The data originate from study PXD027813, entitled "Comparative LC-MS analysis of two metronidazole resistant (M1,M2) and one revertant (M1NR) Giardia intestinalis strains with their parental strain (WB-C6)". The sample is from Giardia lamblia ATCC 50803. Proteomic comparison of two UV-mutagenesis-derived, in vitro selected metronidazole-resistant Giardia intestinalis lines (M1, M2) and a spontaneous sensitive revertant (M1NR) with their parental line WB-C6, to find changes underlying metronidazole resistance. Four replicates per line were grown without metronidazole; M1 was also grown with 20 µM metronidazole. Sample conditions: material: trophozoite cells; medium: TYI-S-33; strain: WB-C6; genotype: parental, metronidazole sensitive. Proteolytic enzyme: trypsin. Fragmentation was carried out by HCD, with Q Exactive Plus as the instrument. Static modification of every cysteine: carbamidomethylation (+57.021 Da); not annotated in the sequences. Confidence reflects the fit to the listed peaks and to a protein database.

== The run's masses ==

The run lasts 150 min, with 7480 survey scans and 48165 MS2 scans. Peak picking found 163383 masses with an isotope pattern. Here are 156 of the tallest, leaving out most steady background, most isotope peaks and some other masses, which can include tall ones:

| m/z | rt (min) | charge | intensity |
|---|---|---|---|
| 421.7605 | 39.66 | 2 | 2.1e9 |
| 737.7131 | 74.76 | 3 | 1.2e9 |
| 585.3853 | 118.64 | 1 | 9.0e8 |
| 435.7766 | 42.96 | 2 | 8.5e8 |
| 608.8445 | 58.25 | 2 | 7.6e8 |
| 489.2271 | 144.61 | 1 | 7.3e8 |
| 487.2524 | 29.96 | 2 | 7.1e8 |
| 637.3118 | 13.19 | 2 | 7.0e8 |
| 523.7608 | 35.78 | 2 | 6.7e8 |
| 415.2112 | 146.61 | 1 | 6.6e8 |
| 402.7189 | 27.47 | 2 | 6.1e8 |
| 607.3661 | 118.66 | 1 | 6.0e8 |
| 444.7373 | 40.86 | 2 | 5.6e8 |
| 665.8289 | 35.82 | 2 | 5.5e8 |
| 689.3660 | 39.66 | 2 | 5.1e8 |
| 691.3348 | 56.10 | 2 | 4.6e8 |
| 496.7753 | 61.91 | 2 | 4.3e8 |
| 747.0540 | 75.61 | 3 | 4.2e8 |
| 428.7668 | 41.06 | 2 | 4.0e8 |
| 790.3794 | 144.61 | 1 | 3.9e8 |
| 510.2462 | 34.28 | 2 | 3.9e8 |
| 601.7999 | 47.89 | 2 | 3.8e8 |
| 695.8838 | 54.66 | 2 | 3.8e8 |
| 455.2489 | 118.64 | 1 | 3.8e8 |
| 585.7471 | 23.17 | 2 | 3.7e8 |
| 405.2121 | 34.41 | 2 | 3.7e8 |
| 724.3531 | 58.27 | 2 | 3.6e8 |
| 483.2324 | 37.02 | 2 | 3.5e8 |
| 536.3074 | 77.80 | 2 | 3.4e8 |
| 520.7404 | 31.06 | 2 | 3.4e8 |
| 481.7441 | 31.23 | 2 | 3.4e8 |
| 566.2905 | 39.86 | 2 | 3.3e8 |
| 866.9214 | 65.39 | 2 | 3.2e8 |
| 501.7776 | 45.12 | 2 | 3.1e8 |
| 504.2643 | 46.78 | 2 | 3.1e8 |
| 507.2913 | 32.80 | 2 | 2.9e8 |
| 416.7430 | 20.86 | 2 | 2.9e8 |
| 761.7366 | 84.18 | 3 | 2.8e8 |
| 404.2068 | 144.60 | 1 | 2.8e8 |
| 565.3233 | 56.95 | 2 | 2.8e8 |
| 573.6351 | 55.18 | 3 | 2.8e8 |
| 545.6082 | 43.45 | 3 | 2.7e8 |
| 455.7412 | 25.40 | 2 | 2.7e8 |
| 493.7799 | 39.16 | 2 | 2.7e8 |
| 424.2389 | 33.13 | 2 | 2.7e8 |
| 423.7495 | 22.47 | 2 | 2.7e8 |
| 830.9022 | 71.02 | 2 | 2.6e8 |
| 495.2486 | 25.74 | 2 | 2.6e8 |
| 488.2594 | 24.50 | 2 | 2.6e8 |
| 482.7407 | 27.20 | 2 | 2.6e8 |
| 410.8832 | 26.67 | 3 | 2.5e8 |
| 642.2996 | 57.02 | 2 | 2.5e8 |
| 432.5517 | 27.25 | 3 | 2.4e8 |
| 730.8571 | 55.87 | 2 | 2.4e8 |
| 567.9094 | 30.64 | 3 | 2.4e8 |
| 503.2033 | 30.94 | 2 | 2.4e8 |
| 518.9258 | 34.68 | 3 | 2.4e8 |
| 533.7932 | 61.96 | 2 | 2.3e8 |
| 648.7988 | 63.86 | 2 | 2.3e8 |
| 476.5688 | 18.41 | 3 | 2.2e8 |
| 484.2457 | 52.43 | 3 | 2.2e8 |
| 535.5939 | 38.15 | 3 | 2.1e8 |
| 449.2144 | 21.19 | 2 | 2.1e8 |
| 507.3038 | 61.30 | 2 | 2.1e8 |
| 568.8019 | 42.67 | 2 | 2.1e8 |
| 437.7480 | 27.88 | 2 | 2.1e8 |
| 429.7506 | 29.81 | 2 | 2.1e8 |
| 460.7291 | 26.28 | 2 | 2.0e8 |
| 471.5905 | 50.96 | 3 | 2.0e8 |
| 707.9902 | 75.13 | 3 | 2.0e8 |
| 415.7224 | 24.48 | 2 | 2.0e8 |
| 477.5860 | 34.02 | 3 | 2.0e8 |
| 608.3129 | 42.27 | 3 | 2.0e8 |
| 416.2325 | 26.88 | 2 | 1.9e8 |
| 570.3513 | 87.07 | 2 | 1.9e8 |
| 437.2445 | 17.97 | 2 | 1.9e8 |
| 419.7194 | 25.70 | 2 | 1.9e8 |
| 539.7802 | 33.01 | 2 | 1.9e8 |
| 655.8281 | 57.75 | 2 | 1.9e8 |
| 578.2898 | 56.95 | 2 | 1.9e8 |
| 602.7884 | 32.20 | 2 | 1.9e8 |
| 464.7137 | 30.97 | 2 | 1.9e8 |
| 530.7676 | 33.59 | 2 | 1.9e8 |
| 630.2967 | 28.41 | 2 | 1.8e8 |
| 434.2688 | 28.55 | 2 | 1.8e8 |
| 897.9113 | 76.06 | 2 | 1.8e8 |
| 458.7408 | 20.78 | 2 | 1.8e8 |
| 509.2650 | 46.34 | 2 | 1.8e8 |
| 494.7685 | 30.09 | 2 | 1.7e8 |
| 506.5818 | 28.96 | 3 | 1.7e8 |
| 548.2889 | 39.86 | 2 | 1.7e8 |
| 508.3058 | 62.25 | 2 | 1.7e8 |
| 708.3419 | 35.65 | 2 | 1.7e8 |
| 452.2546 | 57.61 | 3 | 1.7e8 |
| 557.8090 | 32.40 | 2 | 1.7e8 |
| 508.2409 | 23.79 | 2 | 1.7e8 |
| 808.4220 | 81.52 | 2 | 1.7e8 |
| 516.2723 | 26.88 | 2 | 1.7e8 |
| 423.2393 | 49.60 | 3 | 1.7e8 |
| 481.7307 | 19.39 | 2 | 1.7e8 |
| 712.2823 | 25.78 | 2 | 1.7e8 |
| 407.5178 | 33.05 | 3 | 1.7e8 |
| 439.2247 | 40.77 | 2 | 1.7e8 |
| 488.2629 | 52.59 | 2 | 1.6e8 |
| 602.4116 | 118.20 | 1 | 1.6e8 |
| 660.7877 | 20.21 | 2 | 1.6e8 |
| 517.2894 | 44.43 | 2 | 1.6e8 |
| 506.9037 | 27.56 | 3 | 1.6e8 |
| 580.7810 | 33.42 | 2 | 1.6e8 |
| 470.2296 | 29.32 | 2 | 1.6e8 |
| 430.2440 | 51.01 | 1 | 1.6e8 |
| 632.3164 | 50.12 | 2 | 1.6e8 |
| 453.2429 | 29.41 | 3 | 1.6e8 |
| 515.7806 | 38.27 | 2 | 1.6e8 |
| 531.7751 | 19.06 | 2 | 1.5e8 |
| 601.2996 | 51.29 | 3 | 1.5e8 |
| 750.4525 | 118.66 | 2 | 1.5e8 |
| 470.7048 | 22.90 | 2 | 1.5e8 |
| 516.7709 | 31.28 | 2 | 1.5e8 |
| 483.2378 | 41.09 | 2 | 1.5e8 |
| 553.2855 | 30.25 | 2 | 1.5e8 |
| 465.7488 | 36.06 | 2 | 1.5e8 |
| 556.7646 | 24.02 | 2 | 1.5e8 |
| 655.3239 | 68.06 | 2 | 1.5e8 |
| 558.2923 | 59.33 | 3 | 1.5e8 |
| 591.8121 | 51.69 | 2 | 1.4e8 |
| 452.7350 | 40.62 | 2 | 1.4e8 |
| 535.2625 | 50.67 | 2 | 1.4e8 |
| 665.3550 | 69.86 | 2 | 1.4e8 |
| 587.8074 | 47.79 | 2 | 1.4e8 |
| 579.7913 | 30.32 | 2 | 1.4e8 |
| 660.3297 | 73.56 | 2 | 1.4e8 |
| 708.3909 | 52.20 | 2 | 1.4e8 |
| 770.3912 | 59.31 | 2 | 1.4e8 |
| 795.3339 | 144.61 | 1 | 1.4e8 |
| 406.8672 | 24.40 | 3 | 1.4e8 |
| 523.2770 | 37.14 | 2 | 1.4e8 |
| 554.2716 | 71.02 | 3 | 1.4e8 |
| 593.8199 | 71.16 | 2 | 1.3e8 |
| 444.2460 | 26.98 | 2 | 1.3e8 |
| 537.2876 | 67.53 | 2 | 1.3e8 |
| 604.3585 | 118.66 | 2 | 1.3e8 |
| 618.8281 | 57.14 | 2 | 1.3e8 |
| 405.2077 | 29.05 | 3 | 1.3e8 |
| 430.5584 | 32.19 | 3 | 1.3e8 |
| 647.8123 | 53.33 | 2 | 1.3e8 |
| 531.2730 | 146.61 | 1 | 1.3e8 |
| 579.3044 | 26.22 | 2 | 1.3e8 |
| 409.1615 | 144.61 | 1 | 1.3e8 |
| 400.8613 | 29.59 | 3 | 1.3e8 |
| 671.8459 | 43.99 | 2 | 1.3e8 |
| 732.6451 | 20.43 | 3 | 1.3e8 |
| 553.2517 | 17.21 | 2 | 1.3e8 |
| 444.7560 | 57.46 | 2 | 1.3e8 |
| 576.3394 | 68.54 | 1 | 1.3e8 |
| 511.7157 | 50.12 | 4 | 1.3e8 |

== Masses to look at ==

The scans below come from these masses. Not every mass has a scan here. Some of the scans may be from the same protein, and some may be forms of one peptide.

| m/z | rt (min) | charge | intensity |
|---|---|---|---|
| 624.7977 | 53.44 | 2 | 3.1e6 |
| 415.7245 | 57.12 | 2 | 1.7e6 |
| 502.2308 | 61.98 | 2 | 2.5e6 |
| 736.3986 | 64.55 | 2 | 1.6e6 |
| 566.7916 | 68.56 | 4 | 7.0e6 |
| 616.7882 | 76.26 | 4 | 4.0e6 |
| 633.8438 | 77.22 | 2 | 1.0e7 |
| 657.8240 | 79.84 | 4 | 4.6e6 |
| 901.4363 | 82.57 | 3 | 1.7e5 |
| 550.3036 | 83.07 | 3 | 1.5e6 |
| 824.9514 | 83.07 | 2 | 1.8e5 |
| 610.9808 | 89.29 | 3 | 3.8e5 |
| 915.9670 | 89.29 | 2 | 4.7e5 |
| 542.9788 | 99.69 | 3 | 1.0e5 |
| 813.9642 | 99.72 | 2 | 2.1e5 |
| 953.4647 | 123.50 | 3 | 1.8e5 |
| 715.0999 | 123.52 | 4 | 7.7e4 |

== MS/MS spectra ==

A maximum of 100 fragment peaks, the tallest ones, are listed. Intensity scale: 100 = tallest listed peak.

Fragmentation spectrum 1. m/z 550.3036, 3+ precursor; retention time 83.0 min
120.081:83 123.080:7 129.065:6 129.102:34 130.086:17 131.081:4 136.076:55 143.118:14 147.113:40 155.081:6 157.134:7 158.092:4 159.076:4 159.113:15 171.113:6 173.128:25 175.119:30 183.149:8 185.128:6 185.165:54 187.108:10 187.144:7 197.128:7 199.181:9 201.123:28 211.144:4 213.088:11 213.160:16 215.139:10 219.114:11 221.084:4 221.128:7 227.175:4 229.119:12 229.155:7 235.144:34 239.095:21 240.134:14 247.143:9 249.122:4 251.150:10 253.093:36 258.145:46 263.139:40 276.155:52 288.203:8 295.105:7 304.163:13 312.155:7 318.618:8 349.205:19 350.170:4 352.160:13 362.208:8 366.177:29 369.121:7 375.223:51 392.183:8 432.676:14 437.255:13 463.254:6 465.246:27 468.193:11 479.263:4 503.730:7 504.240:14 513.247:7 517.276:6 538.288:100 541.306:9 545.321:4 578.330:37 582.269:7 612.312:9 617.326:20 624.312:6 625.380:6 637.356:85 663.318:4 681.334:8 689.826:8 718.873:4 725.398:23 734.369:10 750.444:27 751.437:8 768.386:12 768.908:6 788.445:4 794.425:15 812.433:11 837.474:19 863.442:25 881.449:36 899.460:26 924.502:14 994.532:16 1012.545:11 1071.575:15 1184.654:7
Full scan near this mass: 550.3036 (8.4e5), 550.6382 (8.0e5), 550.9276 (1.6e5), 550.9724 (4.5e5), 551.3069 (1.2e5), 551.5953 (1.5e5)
Peak annotations: 120.08 imm. F, 129.10 y1-H2O, 130.09 y1-NH3, 136.08 imm. Y, 147.11 y1, 173.13 internal SL-CO, 185.17 a2, 201.12 internal SL, 213.16 b2, 229.12 internal VE, 235.14 internal VY-CO, 251.15 internal HL, 253.09 internal DH, 258.15 y2-H2O, 263.14 internal VY, 276.16 y2, 352.16 internal VDH, 362.21 internal VYV, 366.18 internal DHL, 375.22 y3, 392.18 internal YVE, 463.25 internal SLVY, 465.25 b4, 513.25 internal DHLF, 538.29 y4, 578.33 b5, 637.36 y5, 718.87 y12++, 725.40 b6, 750.44 y6, 794.43 b7-H2O, 812.43 b7, 837.47 y7, 881.45 b8-H2O, 899.46 b8, 924.50 y8, 994.53 b9-H2O, 1012.55 b9, 1071.58 y9, 1184.65 y10
Ranked matches:
1. LVDHLFSSLVYVEK, firm
Protein: Major facilitator superfamily transporter (GL50803_00114777, A8B9A6)

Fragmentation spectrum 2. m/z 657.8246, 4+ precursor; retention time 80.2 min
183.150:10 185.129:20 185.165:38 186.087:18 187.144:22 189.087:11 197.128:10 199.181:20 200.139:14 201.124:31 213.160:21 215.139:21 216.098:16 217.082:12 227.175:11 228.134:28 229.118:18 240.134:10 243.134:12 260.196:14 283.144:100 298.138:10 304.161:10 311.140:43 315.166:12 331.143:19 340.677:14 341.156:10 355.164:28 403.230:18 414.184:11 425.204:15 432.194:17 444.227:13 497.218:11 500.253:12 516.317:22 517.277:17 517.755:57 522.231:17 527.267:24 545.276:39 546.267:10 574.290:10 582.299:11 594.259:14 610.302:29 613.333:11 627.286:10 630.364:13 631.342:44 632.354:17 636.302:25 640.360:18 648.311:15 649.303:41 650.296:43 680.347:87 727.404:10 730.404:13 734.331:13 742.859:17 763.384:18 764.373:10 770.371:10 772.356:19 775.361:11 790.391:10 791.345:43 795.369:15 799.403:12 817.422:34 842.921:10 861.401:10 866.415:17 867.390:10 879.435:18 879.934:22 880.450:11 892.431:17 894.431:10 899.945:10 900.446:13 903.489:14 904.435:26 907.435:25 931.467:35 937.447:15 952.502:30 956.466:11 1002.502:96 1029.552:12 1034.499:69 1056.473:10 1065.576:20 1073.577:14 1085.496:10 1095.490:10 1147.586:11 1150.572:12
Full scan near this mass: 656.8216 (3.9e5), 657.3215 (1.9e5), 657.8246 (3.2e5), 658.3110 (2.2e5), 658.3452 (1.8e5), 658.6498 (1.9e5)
Peak annotations: 216.10 internal GAS, 228.13 internal GAV, 240.13 internal PAA, 283.14 y5-H2O++, 298.14 internal PEA, 315.17 internal SGAV, 331.14 internal AMGA, 340.68 y6++, 355.16 internal PAAD, 497.22 b4, 517.76 y10++, 610.30 b5, 627.29 b12++, 680.35 y6, 795.37 y7, 866.42 y8, 879.44 a8, 907.44 b8, 937.45 y9, 1034.50 y10, 1095.49 b10, 1147.59 y11
Ranked matches:
1. MDLHLPEAMGASGAVLPAADPAEAHR at M+1, good
Protein: Major facilitator superfamily transporter (GL50803_00114777, A8B9A6)

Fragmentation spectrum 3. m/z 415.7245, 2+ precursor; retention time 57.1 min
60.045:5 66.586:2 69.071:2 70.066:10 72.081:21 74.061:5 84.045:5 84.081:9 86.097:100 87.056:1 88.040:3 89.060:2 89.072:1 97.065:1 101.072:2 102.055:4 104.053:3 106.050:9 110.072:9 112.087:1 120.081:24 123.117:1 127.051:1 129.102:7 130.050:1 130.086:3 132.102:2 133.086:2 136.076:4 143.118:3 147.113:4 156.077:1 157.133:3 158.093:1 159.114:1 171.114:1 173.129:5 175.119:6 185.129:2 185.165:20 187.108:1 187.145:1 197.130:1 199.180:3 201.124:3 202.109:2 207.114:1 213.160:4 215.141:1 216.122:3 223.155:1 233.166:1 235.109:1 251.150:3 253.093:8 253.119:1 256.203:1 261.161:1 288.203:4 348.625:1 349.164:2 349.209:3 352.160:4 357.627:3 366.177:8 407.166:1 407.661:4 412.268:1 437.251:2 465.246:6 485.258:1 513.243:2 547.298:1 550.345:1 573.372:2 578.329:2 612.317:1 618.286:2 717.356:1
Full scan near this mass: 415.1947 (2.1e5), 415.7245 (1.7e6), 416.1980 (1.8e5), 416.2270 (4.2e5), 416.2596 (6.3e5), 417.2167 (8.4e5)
Relative to scan 1, this peptide measures about 818.45 Da lighter. The peaks in common include that scan's b2, b4 and b5. Shifted by that mass: scan 1's y8 to 106.05 (y1 here), y9 to 253.12 (y2 here).
Peak annotations: 60.05 imm. S, 72.08 imm. V, 86.10 imm. L/I, 88.04 y1-H2O, 106.05 y1, 110.07 imm. H, 120.08 imm. F, 185.17 a2, 213.16 b2, 223.16 internal HL-CO, 233.17 internal LF-CO, 235.11 y2-H2O, 251.15 internal HL, 253.09 internal DH, 253.12 y2, 261.16 internal LF, 352.16 internal VDH, 366.18 internal DHL, 437.25 a4, 465.25 b4, 513.24 internal DHLF, 578.33 b5, 618.29 y5, 717.36 y6
Ranked matches:
1. LVDHLFS, tentative
Protein: Major facilitator superfamily transporter (GL50803_00114777, A8B9A6), if the peptide is right

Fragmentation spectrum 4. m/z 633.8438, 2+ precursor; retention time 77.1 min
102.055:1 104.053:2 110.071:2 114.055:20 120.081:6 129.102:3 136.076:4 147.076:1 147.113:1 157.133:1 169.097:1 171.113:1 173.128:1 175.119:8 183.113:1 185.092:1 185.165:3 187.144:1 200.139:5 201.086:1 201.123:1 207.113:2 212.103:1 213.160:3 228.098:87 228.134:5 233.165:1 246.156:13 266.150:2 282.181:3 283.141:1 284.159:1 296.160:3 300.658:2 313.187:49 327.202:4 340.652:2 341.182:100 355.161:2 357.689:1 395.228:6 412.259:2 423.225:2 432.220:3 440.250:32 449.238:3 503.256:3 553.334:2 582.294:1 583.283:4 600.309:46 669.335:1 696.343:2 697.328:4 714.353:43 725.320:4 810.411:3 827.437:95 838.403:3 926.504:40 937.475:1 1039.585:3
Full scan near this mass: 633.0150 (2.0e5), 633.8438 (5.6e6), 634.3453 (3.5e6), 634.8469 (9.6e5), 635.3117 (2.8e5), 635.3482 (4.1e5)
Peak annotations: 102.06 imm. E, 114.06 b1, 169.10 internal PA, 175.12 y1, 185.17 internal LV-CO, 200.14 internal NL-CO, 201.09 internal EA, 212.10 internal NP, 213.16 internal LV, 228.10 b2, 228.13 internal NL, 246.16 y2, 283.14 internal NPA, 300.66 y6++, 313.19 a3, 327.20 internal NLV, 341.18 b3, 355.16 internal PAGE, 423.23 b4-NH3, 432.22 y4, 440.25 b4, 503.26 y5, 553.33 b5, 582.29 y6-H2O, 583.28 y6-NH3, 600.31 y6, 696.34 y7-H2O, 697.33 y7-NH3, 714.35 y7, 810.41 y8-NH3, 827.44 y8, 926.50 y9, 1039.59 y10
Ranked matches:
1. [Acetyl]-ANLVLNPAGEAR, firm
Protein: Major facilitator superfamily transporter (GL50803_00114777, A8B9A6)

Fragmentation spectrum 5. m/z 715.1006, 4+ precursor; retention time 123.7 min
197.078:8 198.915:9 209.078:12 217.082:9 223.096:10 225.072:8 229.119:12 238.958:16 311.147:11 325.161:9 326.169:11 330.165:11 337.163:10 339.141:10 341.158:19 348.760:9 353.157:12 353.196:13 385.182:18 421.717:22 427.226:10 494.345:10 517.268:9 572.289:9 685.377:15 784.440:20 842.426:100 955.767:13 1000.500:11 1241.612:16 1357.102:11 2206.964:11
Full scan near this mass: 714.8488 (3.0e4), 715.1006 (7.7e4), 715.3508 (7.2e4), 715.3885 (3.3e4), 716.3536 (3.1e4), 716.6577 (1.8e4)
Peak annotations: 217.08 b2, 229.12 internal DI, 326.17 internal PLD, 330.17 b3, 421.72 y8++, 517.27 y5, 572.29 b5, 685.38 b6, 784.44 b7, 842.43 y8, 1000.50 y10, 1241.61 y13
Ranked matches:
1. TDILELVVCAAGCAAAGPSSAPLDADSPK at M+1, good
Protein: Major facilitator superfamily transporter (GL50803_00114777, A8B9A6)

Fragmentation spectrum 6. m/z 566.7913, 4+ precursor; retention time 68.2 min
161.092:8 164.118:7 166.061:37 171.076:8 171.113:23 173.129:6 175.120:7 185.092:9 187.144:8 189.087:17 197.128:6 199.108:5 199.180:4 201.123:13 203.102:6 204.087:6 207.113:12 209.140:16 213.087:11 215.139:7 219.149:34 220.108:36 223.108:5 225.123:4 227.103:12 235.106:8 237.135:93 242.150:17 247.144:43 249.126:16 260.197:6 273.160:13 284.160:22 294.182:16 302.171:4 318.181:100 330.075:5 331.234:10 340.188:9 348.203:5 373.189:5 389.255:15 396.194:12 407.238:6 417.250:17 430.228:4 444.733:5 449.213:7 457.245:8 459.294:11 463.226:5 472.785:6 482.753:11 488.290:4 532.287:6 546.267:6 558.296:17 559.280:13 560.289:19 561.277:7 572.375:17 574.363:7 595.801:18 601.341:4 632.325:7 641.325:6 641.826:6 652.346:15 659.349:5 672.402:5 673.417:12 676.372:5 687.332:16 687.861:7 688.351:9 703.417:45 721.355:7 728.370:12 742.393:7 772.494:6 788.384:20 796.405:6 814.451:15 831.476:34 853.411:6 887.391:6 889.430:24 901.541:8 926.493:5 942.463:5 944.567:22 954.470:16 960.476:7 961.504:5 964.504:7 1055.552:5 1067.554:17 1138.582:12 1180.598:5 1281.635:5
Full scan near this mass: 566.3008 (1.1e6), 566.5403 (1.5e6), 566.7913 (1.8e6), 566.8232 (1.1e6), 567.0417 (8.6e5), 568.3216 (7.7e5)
Peak annotations: 209.14 a2, 237.14 b2, 294.18 y2, 340.19 internal PEL, 348.20 internal PLH, 449.21 b4, 457.25 y3, 482.75 b9++, 546.27 b5, 558.30 y4, 595.80 b11++, 641.33 y11-H2O++, 641.83 y11-H2O++ iso1, 652.35 b12++, 659.35 b6, 687.33 y5, 687.86 b13++, 788.38 y6, 796.41 b7, 889.43 y7, 942.46 y8-H2O, 960.48 y8, 964.50 b9, 1055.55 y9-H2O, 1281.64 y11-H2O
Ranked matches:
1. VHPDPLHPAPELATTETYFK at M+1, firm
Protein: Major facilitator superfamily transporter (GL50803_00114777, A8B9A6)

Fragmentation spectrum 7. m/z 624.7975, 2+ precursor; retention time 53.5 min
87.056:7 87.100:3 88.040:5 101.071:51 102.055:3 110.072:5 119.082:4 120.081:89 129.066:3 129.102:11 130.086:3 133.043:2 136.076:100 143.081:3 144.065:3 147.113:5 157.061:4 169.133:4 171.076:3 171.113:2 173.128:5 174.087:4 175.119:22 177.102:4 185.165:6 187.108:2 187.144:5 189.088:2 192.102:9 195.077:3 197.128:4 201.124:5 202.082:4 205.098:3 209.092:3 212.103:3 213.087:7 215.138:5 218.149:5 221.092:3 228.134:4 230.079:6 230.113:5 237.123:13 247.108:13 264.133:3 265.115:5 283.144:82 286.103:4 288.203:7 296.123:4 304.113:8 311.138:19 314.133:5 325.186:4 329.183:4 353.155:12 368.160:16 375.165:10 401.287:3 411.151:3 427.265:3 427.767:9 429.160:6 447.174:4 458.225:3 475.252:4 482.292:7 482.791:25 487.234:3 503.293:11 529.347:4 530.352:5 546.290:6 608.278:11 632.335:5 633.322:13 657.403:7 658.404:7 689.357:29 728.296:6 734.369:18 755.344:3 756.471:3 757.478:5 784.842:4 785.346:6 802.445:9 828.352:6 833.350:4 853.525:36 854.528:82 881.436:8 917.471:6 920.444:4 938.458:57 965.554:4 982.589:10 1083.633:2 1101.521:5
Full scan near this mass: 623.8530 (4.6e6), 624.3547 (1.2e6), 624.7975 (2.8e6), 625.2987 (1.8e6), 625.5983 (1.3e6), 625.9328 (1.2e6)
Peak annotations: 101.07 imm. Q, 102.06 imm. E, 120.08 imm. F, 129.10 y1-H2O, 130.09 y1-NH3, 136.08 imm. Y, 147.11 y1, 171.08 internal TS-H2O, 177.10 internal GF-CO, 189.09 internal TS, 201.12 y2-NH3, 205.10 internal GF, 218.15 y2, 221.09 internal YG, 283.14 a2, 311.14 b2, 329.18 y3-H2O, 368.16 b3, 458.23 y4-NH3, 475.25 y4, 546.29 y5, 633.32 y6, 734.37 y7, 881.44 y8, 920.44 y9-H2O, 938.46 y9, 1101.52 y10
Ranked matches:
1. FYGFTSAQEAK, firm
Protein: Major facilitator superfamily transporter (GL50803_00114777, A8B9A6)

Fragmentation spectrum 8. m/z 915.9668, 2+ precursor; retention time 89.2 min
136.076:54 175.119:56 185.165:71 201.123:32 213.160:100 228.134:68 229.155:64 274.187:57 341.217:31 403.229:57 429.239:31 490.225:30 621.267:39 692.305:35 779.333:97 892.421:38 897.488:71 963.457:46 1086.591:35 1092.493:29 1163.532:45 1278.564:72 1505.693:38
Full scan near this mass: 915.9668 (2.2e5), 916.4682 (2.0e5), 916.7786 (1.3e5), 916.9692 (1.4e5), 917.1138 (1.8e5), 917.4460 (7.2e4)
Peak annotations: 185.17 a2, 201.12 internal IS, 213.16 b2, 228.13 internal IN, 341.22 internal INL, 490.23 y4, 621.27 y5, 692.31 y6, 779.33 y7, 892.42 y8, 963.46 y9, 1092.49 y10, 1163.53 y11, 1278.56 y12, 1505.69 y14
Ranked matches:
1. LVINLDAEAISAMDNNK, firm
Protein: Major facilitator superfamily transporter (GL50803_00114777, A8B9A6)

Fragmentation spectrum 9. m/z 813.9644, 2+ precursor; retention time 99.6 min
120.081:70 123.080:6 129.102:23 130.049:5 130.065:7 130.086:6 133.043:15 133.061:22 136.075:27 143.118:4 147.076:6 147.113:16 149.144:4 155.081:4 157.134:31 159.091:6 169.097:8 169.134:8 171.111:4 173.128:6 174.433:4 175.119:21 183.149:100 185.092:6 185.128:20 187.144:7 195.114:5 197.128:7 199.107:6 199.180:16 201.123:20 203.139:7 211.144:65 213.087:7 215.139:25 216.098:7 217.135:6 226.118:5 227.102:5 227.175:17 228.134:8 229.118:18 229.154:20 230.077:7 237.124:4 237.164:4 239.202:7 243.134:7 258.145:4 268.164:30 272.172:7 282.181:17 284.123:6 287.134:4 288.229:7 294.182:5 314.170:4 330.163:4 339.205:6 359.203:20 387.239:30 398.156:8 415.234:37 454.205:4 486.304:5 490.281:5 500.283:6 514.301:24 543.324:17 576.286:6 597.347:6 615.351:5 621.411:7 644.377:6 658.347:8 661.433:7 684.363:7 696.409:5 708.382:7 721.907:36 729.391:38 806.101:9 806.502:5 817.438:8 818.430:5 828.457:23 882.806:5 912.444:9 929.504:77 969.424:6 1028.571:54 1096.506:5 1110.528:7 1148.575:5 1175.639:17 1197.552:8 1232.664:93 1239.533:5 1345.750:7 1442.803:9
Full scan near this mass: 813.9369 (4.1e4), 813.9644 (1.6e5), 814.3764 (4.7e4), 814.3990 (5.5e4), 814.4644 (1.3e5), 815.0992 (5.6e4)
Peak annotations: 120.08 imm. F, 157.13 a2, 175.12 y1, 185.13 b2, 268.16 internal PIG, 272.17 y2, 282.18 b3, 359.20 y3, 415.23 internal PIGF, 514.30 internal PIGFV, 543.32 y5, 615.35 internal PIGFVT, 658.35 y6, 721.91 y14++, 729.39 y7, 828.46 y8, 929.50 y9, 1028.57 y10, 1175.64 y11, 1232.66 y12, 1345.75 y13, 1442.80 y14
Ranked matches:
1. AIPIGFVTVADLASPR, firm
Protein: Major facilitator superfamily transporter (GL50803_00114777, A8B9A6)

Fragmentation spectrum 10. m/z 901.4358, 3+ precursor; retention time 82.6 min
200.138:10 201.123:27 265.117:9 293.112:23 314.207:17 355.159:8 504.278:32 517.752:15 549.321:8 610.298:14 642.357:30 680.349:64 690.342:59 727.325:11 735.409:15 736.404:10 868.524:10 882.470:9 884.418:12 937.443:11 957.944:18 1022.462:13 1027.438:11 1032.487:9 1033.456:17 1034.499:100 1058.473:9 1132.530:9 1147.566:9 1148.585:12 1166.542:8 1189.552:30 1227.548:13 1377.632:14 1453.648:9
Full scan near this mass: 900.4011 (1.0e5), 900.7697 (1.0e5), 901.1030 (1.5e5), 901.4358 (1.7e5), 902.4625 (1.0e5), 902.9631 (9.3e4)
Peak annotations: 355.16 internal PAAD, 517.75 y10++, 610.30 b5, 680.35 y6, 727.33 b14++, 937.44 y9, 1034.50 y10, 1147.57 y11, 1166.54 b11, 1453.65 b14
Ranked matches:
1. MDLHLPEAMGASEAVLPAADPAEAHR at M+3, good
Protein: a variant or close relative of Major facilitator superfamily transporter (GL50803_00114777, A8B9A6)

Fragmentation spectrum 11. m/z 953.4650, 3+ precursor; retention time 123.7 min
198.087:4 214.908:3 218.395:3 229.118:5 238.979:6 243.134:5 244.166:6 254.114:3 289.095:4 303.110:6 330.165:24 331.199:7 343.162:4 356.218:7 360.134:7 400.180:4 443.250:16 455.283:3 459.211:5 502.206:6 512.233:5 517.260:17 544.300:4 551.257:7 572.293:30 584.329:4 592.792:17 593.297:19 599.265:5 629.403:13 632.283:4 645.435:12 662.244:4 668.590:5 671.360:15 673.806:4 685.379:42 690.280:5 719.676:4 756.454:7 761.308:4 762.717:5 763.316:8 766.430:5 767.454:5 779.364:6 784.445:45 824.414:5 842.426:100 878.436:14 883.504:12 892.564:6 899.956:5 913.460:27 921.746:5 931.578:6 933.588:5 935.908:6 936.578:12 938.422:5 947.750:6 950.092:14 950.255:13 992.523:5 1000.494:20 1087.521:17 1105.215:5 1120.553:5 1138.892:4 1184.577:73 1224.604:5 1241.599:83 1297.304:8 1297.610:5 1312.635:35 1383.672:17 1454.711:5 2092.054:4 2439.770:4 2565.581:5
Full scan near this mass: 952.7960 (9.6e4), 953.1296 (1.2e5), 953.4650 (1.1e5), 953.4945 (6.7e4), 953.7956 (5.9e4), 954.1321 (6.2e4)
Peak annotations: 229.12 internal DI, 243.13 internal LE, 244.17 y2, 289.10 internal AGC, 303.11 internal CAA, 330.17 b3, 331.20 y3, 343.16 internal PSSA, 356.22 internal ILE, 360.13 internal CAAG, 443.25 b4, 455.28 internal LELV, 512.23 internal PLDAD, 517.26 y5, 544.30 a5, 572.29 b5, 592.79 y12++, 593.30 y12++ iso1, 599.27 internal PLDADS, 632.28 y6, 685.38 b6, 756.45 a7, 766.43 b7-H2O, 784.45 b7, 824.41 y8-H2O, 842.43 y8, 883.50 b8, 913.46 y9, 1000.49 y10, 1087.52 y11, 1184.58 y12, 1241.60 y13, 1312.64 y14, 1383.67 y15, 1454.71 y16
Ranked matches:
1. TDILELVVCAAGCAAAGPSSAPLDADSPK at M+2, firm
Protein: Major facilitator superfamily transporter (GL50803_00114777, A8B9A6)

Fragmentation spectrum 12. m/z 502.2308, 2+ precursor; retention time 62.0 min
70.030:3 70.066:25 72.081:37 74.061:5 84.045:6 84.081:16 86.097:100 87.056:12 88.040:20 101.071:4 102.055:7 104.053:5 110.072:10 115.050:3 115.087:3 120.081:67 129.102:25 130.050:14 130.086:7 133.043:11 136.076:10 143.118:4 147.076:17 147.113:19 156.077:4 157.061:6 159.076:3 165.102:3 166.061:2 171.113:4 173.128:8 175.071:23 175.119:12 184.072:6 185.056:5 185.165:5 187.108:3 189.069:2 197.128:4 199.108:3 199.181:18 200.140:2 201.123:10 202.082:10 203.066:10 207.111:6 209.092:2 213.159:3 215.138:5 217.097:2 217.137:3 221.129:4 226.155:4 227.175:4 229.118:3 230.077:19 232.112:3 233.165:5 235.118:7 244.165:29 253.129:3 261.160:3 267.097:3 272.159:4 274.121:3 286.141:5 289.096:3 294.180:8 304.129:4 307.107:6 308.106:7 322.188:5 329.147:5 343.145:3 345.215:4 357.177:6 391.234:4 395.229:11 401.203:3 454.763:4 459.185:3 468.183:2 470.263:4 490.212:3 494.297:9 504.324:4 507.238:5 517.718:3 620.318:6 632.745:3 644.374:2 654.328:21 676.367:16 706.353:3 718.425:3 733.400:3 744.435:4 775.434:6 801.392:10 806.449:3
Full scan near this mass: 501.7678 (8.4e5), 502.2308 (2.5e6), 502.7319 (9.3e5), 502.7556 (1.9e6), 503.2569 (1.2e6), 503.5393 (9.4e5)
Peak annotations: 72.08 imm. V, 74.06 imm. T, 84.08 imm. K-NH3, 88.04 a1, 120.08 imm. F, 129.10 y1-H2O, 130.09 y1-NH3, 133.04 imm. C(cam), 147.11 y1, 175.07 a2, 185.06 b2-H2O, 203.07 b2, 294.18 y2, 395.23 y3, 401.20 y6++, 494.30 y4, 654.33 y5, 801.39 y6
Ranked matches:
1. DSFCVTFK, firm
Protein: Major facilitator superfamily transporter (GL50803_00114777, A8B9A6)
Likely co-fragmented peptide: NDVGDLFPK, 2+, precursor 502.76. Ions: 230.08 b2, 244.17 y2, 329.15 b3, 391.23 y3, 676.37 y6, 775.43 y7

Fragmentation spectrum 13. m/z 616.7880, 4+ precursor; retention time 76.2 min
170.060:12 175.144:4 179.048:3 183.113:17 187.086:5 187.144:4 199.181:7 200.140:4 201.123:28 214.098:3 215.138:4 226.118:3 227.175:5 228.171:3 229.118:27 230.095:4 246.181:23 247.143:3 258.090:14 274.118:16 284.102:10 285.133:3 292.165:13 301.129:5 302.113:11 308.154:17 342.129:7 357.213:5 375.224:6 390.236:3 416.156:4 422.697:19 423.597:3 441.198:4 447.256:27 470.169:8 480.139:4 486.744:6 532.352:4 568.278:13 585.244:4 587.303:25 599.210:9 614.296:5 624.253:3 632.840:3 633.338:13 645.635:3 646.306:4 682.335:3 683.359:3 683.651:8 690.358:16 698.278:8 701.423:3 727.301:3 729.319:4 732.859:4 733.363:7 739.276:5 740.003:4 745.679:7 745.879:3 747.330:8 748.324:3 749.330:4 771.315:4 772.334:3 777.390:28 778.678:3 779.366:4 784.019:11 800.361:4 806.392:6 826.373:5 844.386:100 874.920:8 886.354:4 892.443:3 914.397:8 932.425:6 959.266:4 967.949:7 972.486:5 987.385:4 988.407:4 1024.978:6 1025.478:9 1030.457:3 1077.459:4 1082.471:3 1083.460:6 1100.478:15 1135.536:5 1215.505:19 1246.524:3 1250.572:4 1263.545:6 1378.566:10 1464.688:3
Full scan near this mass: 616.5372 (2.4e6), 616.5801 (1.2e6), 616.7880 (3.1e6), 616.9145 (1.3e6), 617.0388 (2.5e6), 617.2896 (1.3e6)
Peak annotations: 187.14 internal TL-CO, 201.12 a2, 215.14 internal TL, 228.17 y2-H2O, 229.12 b2, 230.10 internal PC-CO, 246.18 y2, 258.09 internal PC, 274.12 internal DW-CO, 285.13 internal HF, 292.17 internal YK, 301.13 internal WN, 302.11 internal DW, 342.13 internal PDE, 357.21 y3-H2O, 375.22 y3, 416.16 internal DWN, 422.70 y7++, 441.20 internal PDEV, 470.17 internal PCPD, 486.74 y8++, 568.28 y9++, 587.30 y5, 599.21 internal PCPDE, 645.64 y16+++, 682.34 y11++, 683.65 y17+++, 698.28 b6-NH3, 729.32 y6-H2O, 732.86 y12++, 733.36 y12++ iso1, 745.68 y18+++, 747.33 y6, 784.02 y19+++, 806.39 y13++, 826.37 y7-H2O, 844.39 y7, 874.92 y14++, 932.43 y15++, 967.95 y16++, 972.49 y8, 1024.98 y17++, 1025.48 y17++ iso1, 1082.47 b9-H2O, 1083.46 b9-NH3, 1100.48 b9, 1135.54 y9, 1250.57 y10, 1464.69 y12
Ranked matches:
1. IDWNADHFTLDYKPCPDEVK at M+1, firm
Protein: Major facilitator superfamily transporter (GL50803_00114777, A8B9A6)

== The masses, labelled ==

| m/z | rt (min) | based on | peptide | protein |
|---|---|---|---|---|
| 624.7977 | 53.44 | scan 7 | FYGFTSAQEAK | Major facilitator superfamily transporter (A8B9A6) |
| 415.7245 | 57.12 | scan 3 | LVDHLFS (uncertain) | Major facilitator superfamily transporter (A8B9A6), if the peptide is right |
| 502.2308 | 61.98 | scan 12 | DSFCVTFK | Major facilitator superfamily transporter (A8B9A6) |
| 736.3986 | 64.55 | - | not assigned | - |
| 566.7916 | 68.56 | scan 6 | VHPDPLHPAPELATTETYFK at M+1 | Major facilitator superfamily transporter (A8B9A6) |
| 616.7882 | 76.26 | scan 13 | IDWNADHFTLDYKPCPDEVK at M+1 | Major facilitator superfamily transporter (A8B9A6) |
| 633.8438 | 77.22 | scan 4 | [Acetyl]-ANLVLNPAGEAR | Major facilitator superfamily transporter (A8B9A6) |
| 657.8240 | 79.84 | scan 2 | MDLHLPEAMGASGAVLPAADPAEAHR at M+1 | Major facilitator superfamily transporter (A8B9A6) |
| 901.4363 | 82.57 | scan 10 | MDLHLPEAMGASEAVLPAADPAEAHR at M+3 | a variant or close relative of Major facilitator superfamily transporter (A8B9A6) |
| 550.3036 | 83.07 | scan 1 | LVDHLFSSLVYVEK | Major facilitator superfamily transporter (A8B9A6) |
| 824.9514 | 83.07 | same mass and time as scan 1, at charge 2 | LVDHLFSSLVYVEK | Major facilitator superfamily transporter (A8B9A6) |
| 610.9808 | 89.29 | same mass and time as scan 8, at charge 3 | LVINLDAEAISAMDNNK | Major facilitator superfamily transporter (A8B9A6) |
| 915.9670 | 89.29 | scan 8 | LVINLDAEAISAMDNNK | Major facilitator superfamily transporter (A8B9A6) |
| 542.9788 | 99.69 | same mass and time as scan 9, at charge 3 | AIPIGFVTVADLASPR | Major facilitator superfamily transporter (A8B9A6) |
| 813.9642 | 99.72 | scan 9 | AIPIGFVTVADLASPR | Major facilitator superfamily transporter (A8B9A6) |
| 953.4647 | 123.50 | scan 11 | TDILELVVCAAGCAAAGPSSAPLDADSPK at M+2 | Major facilitator superfamily transporter (A8B9A6) |
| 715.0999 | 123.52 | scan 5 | TDILELVVCAAGCAAAGPSSAPLDADSPK at M+1 | Major facilitator superfamily transporter (A8B9A6) |

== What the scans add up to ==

- Scans 1, 2, 4, 5, 6, 7, 8, 9, 10, 11, 12 and 13: 11 peptides of Major facilitator superfamily transporter (GL50803_00114777, A8B9A6) or of its close relatives. Scan 3 may belong here too.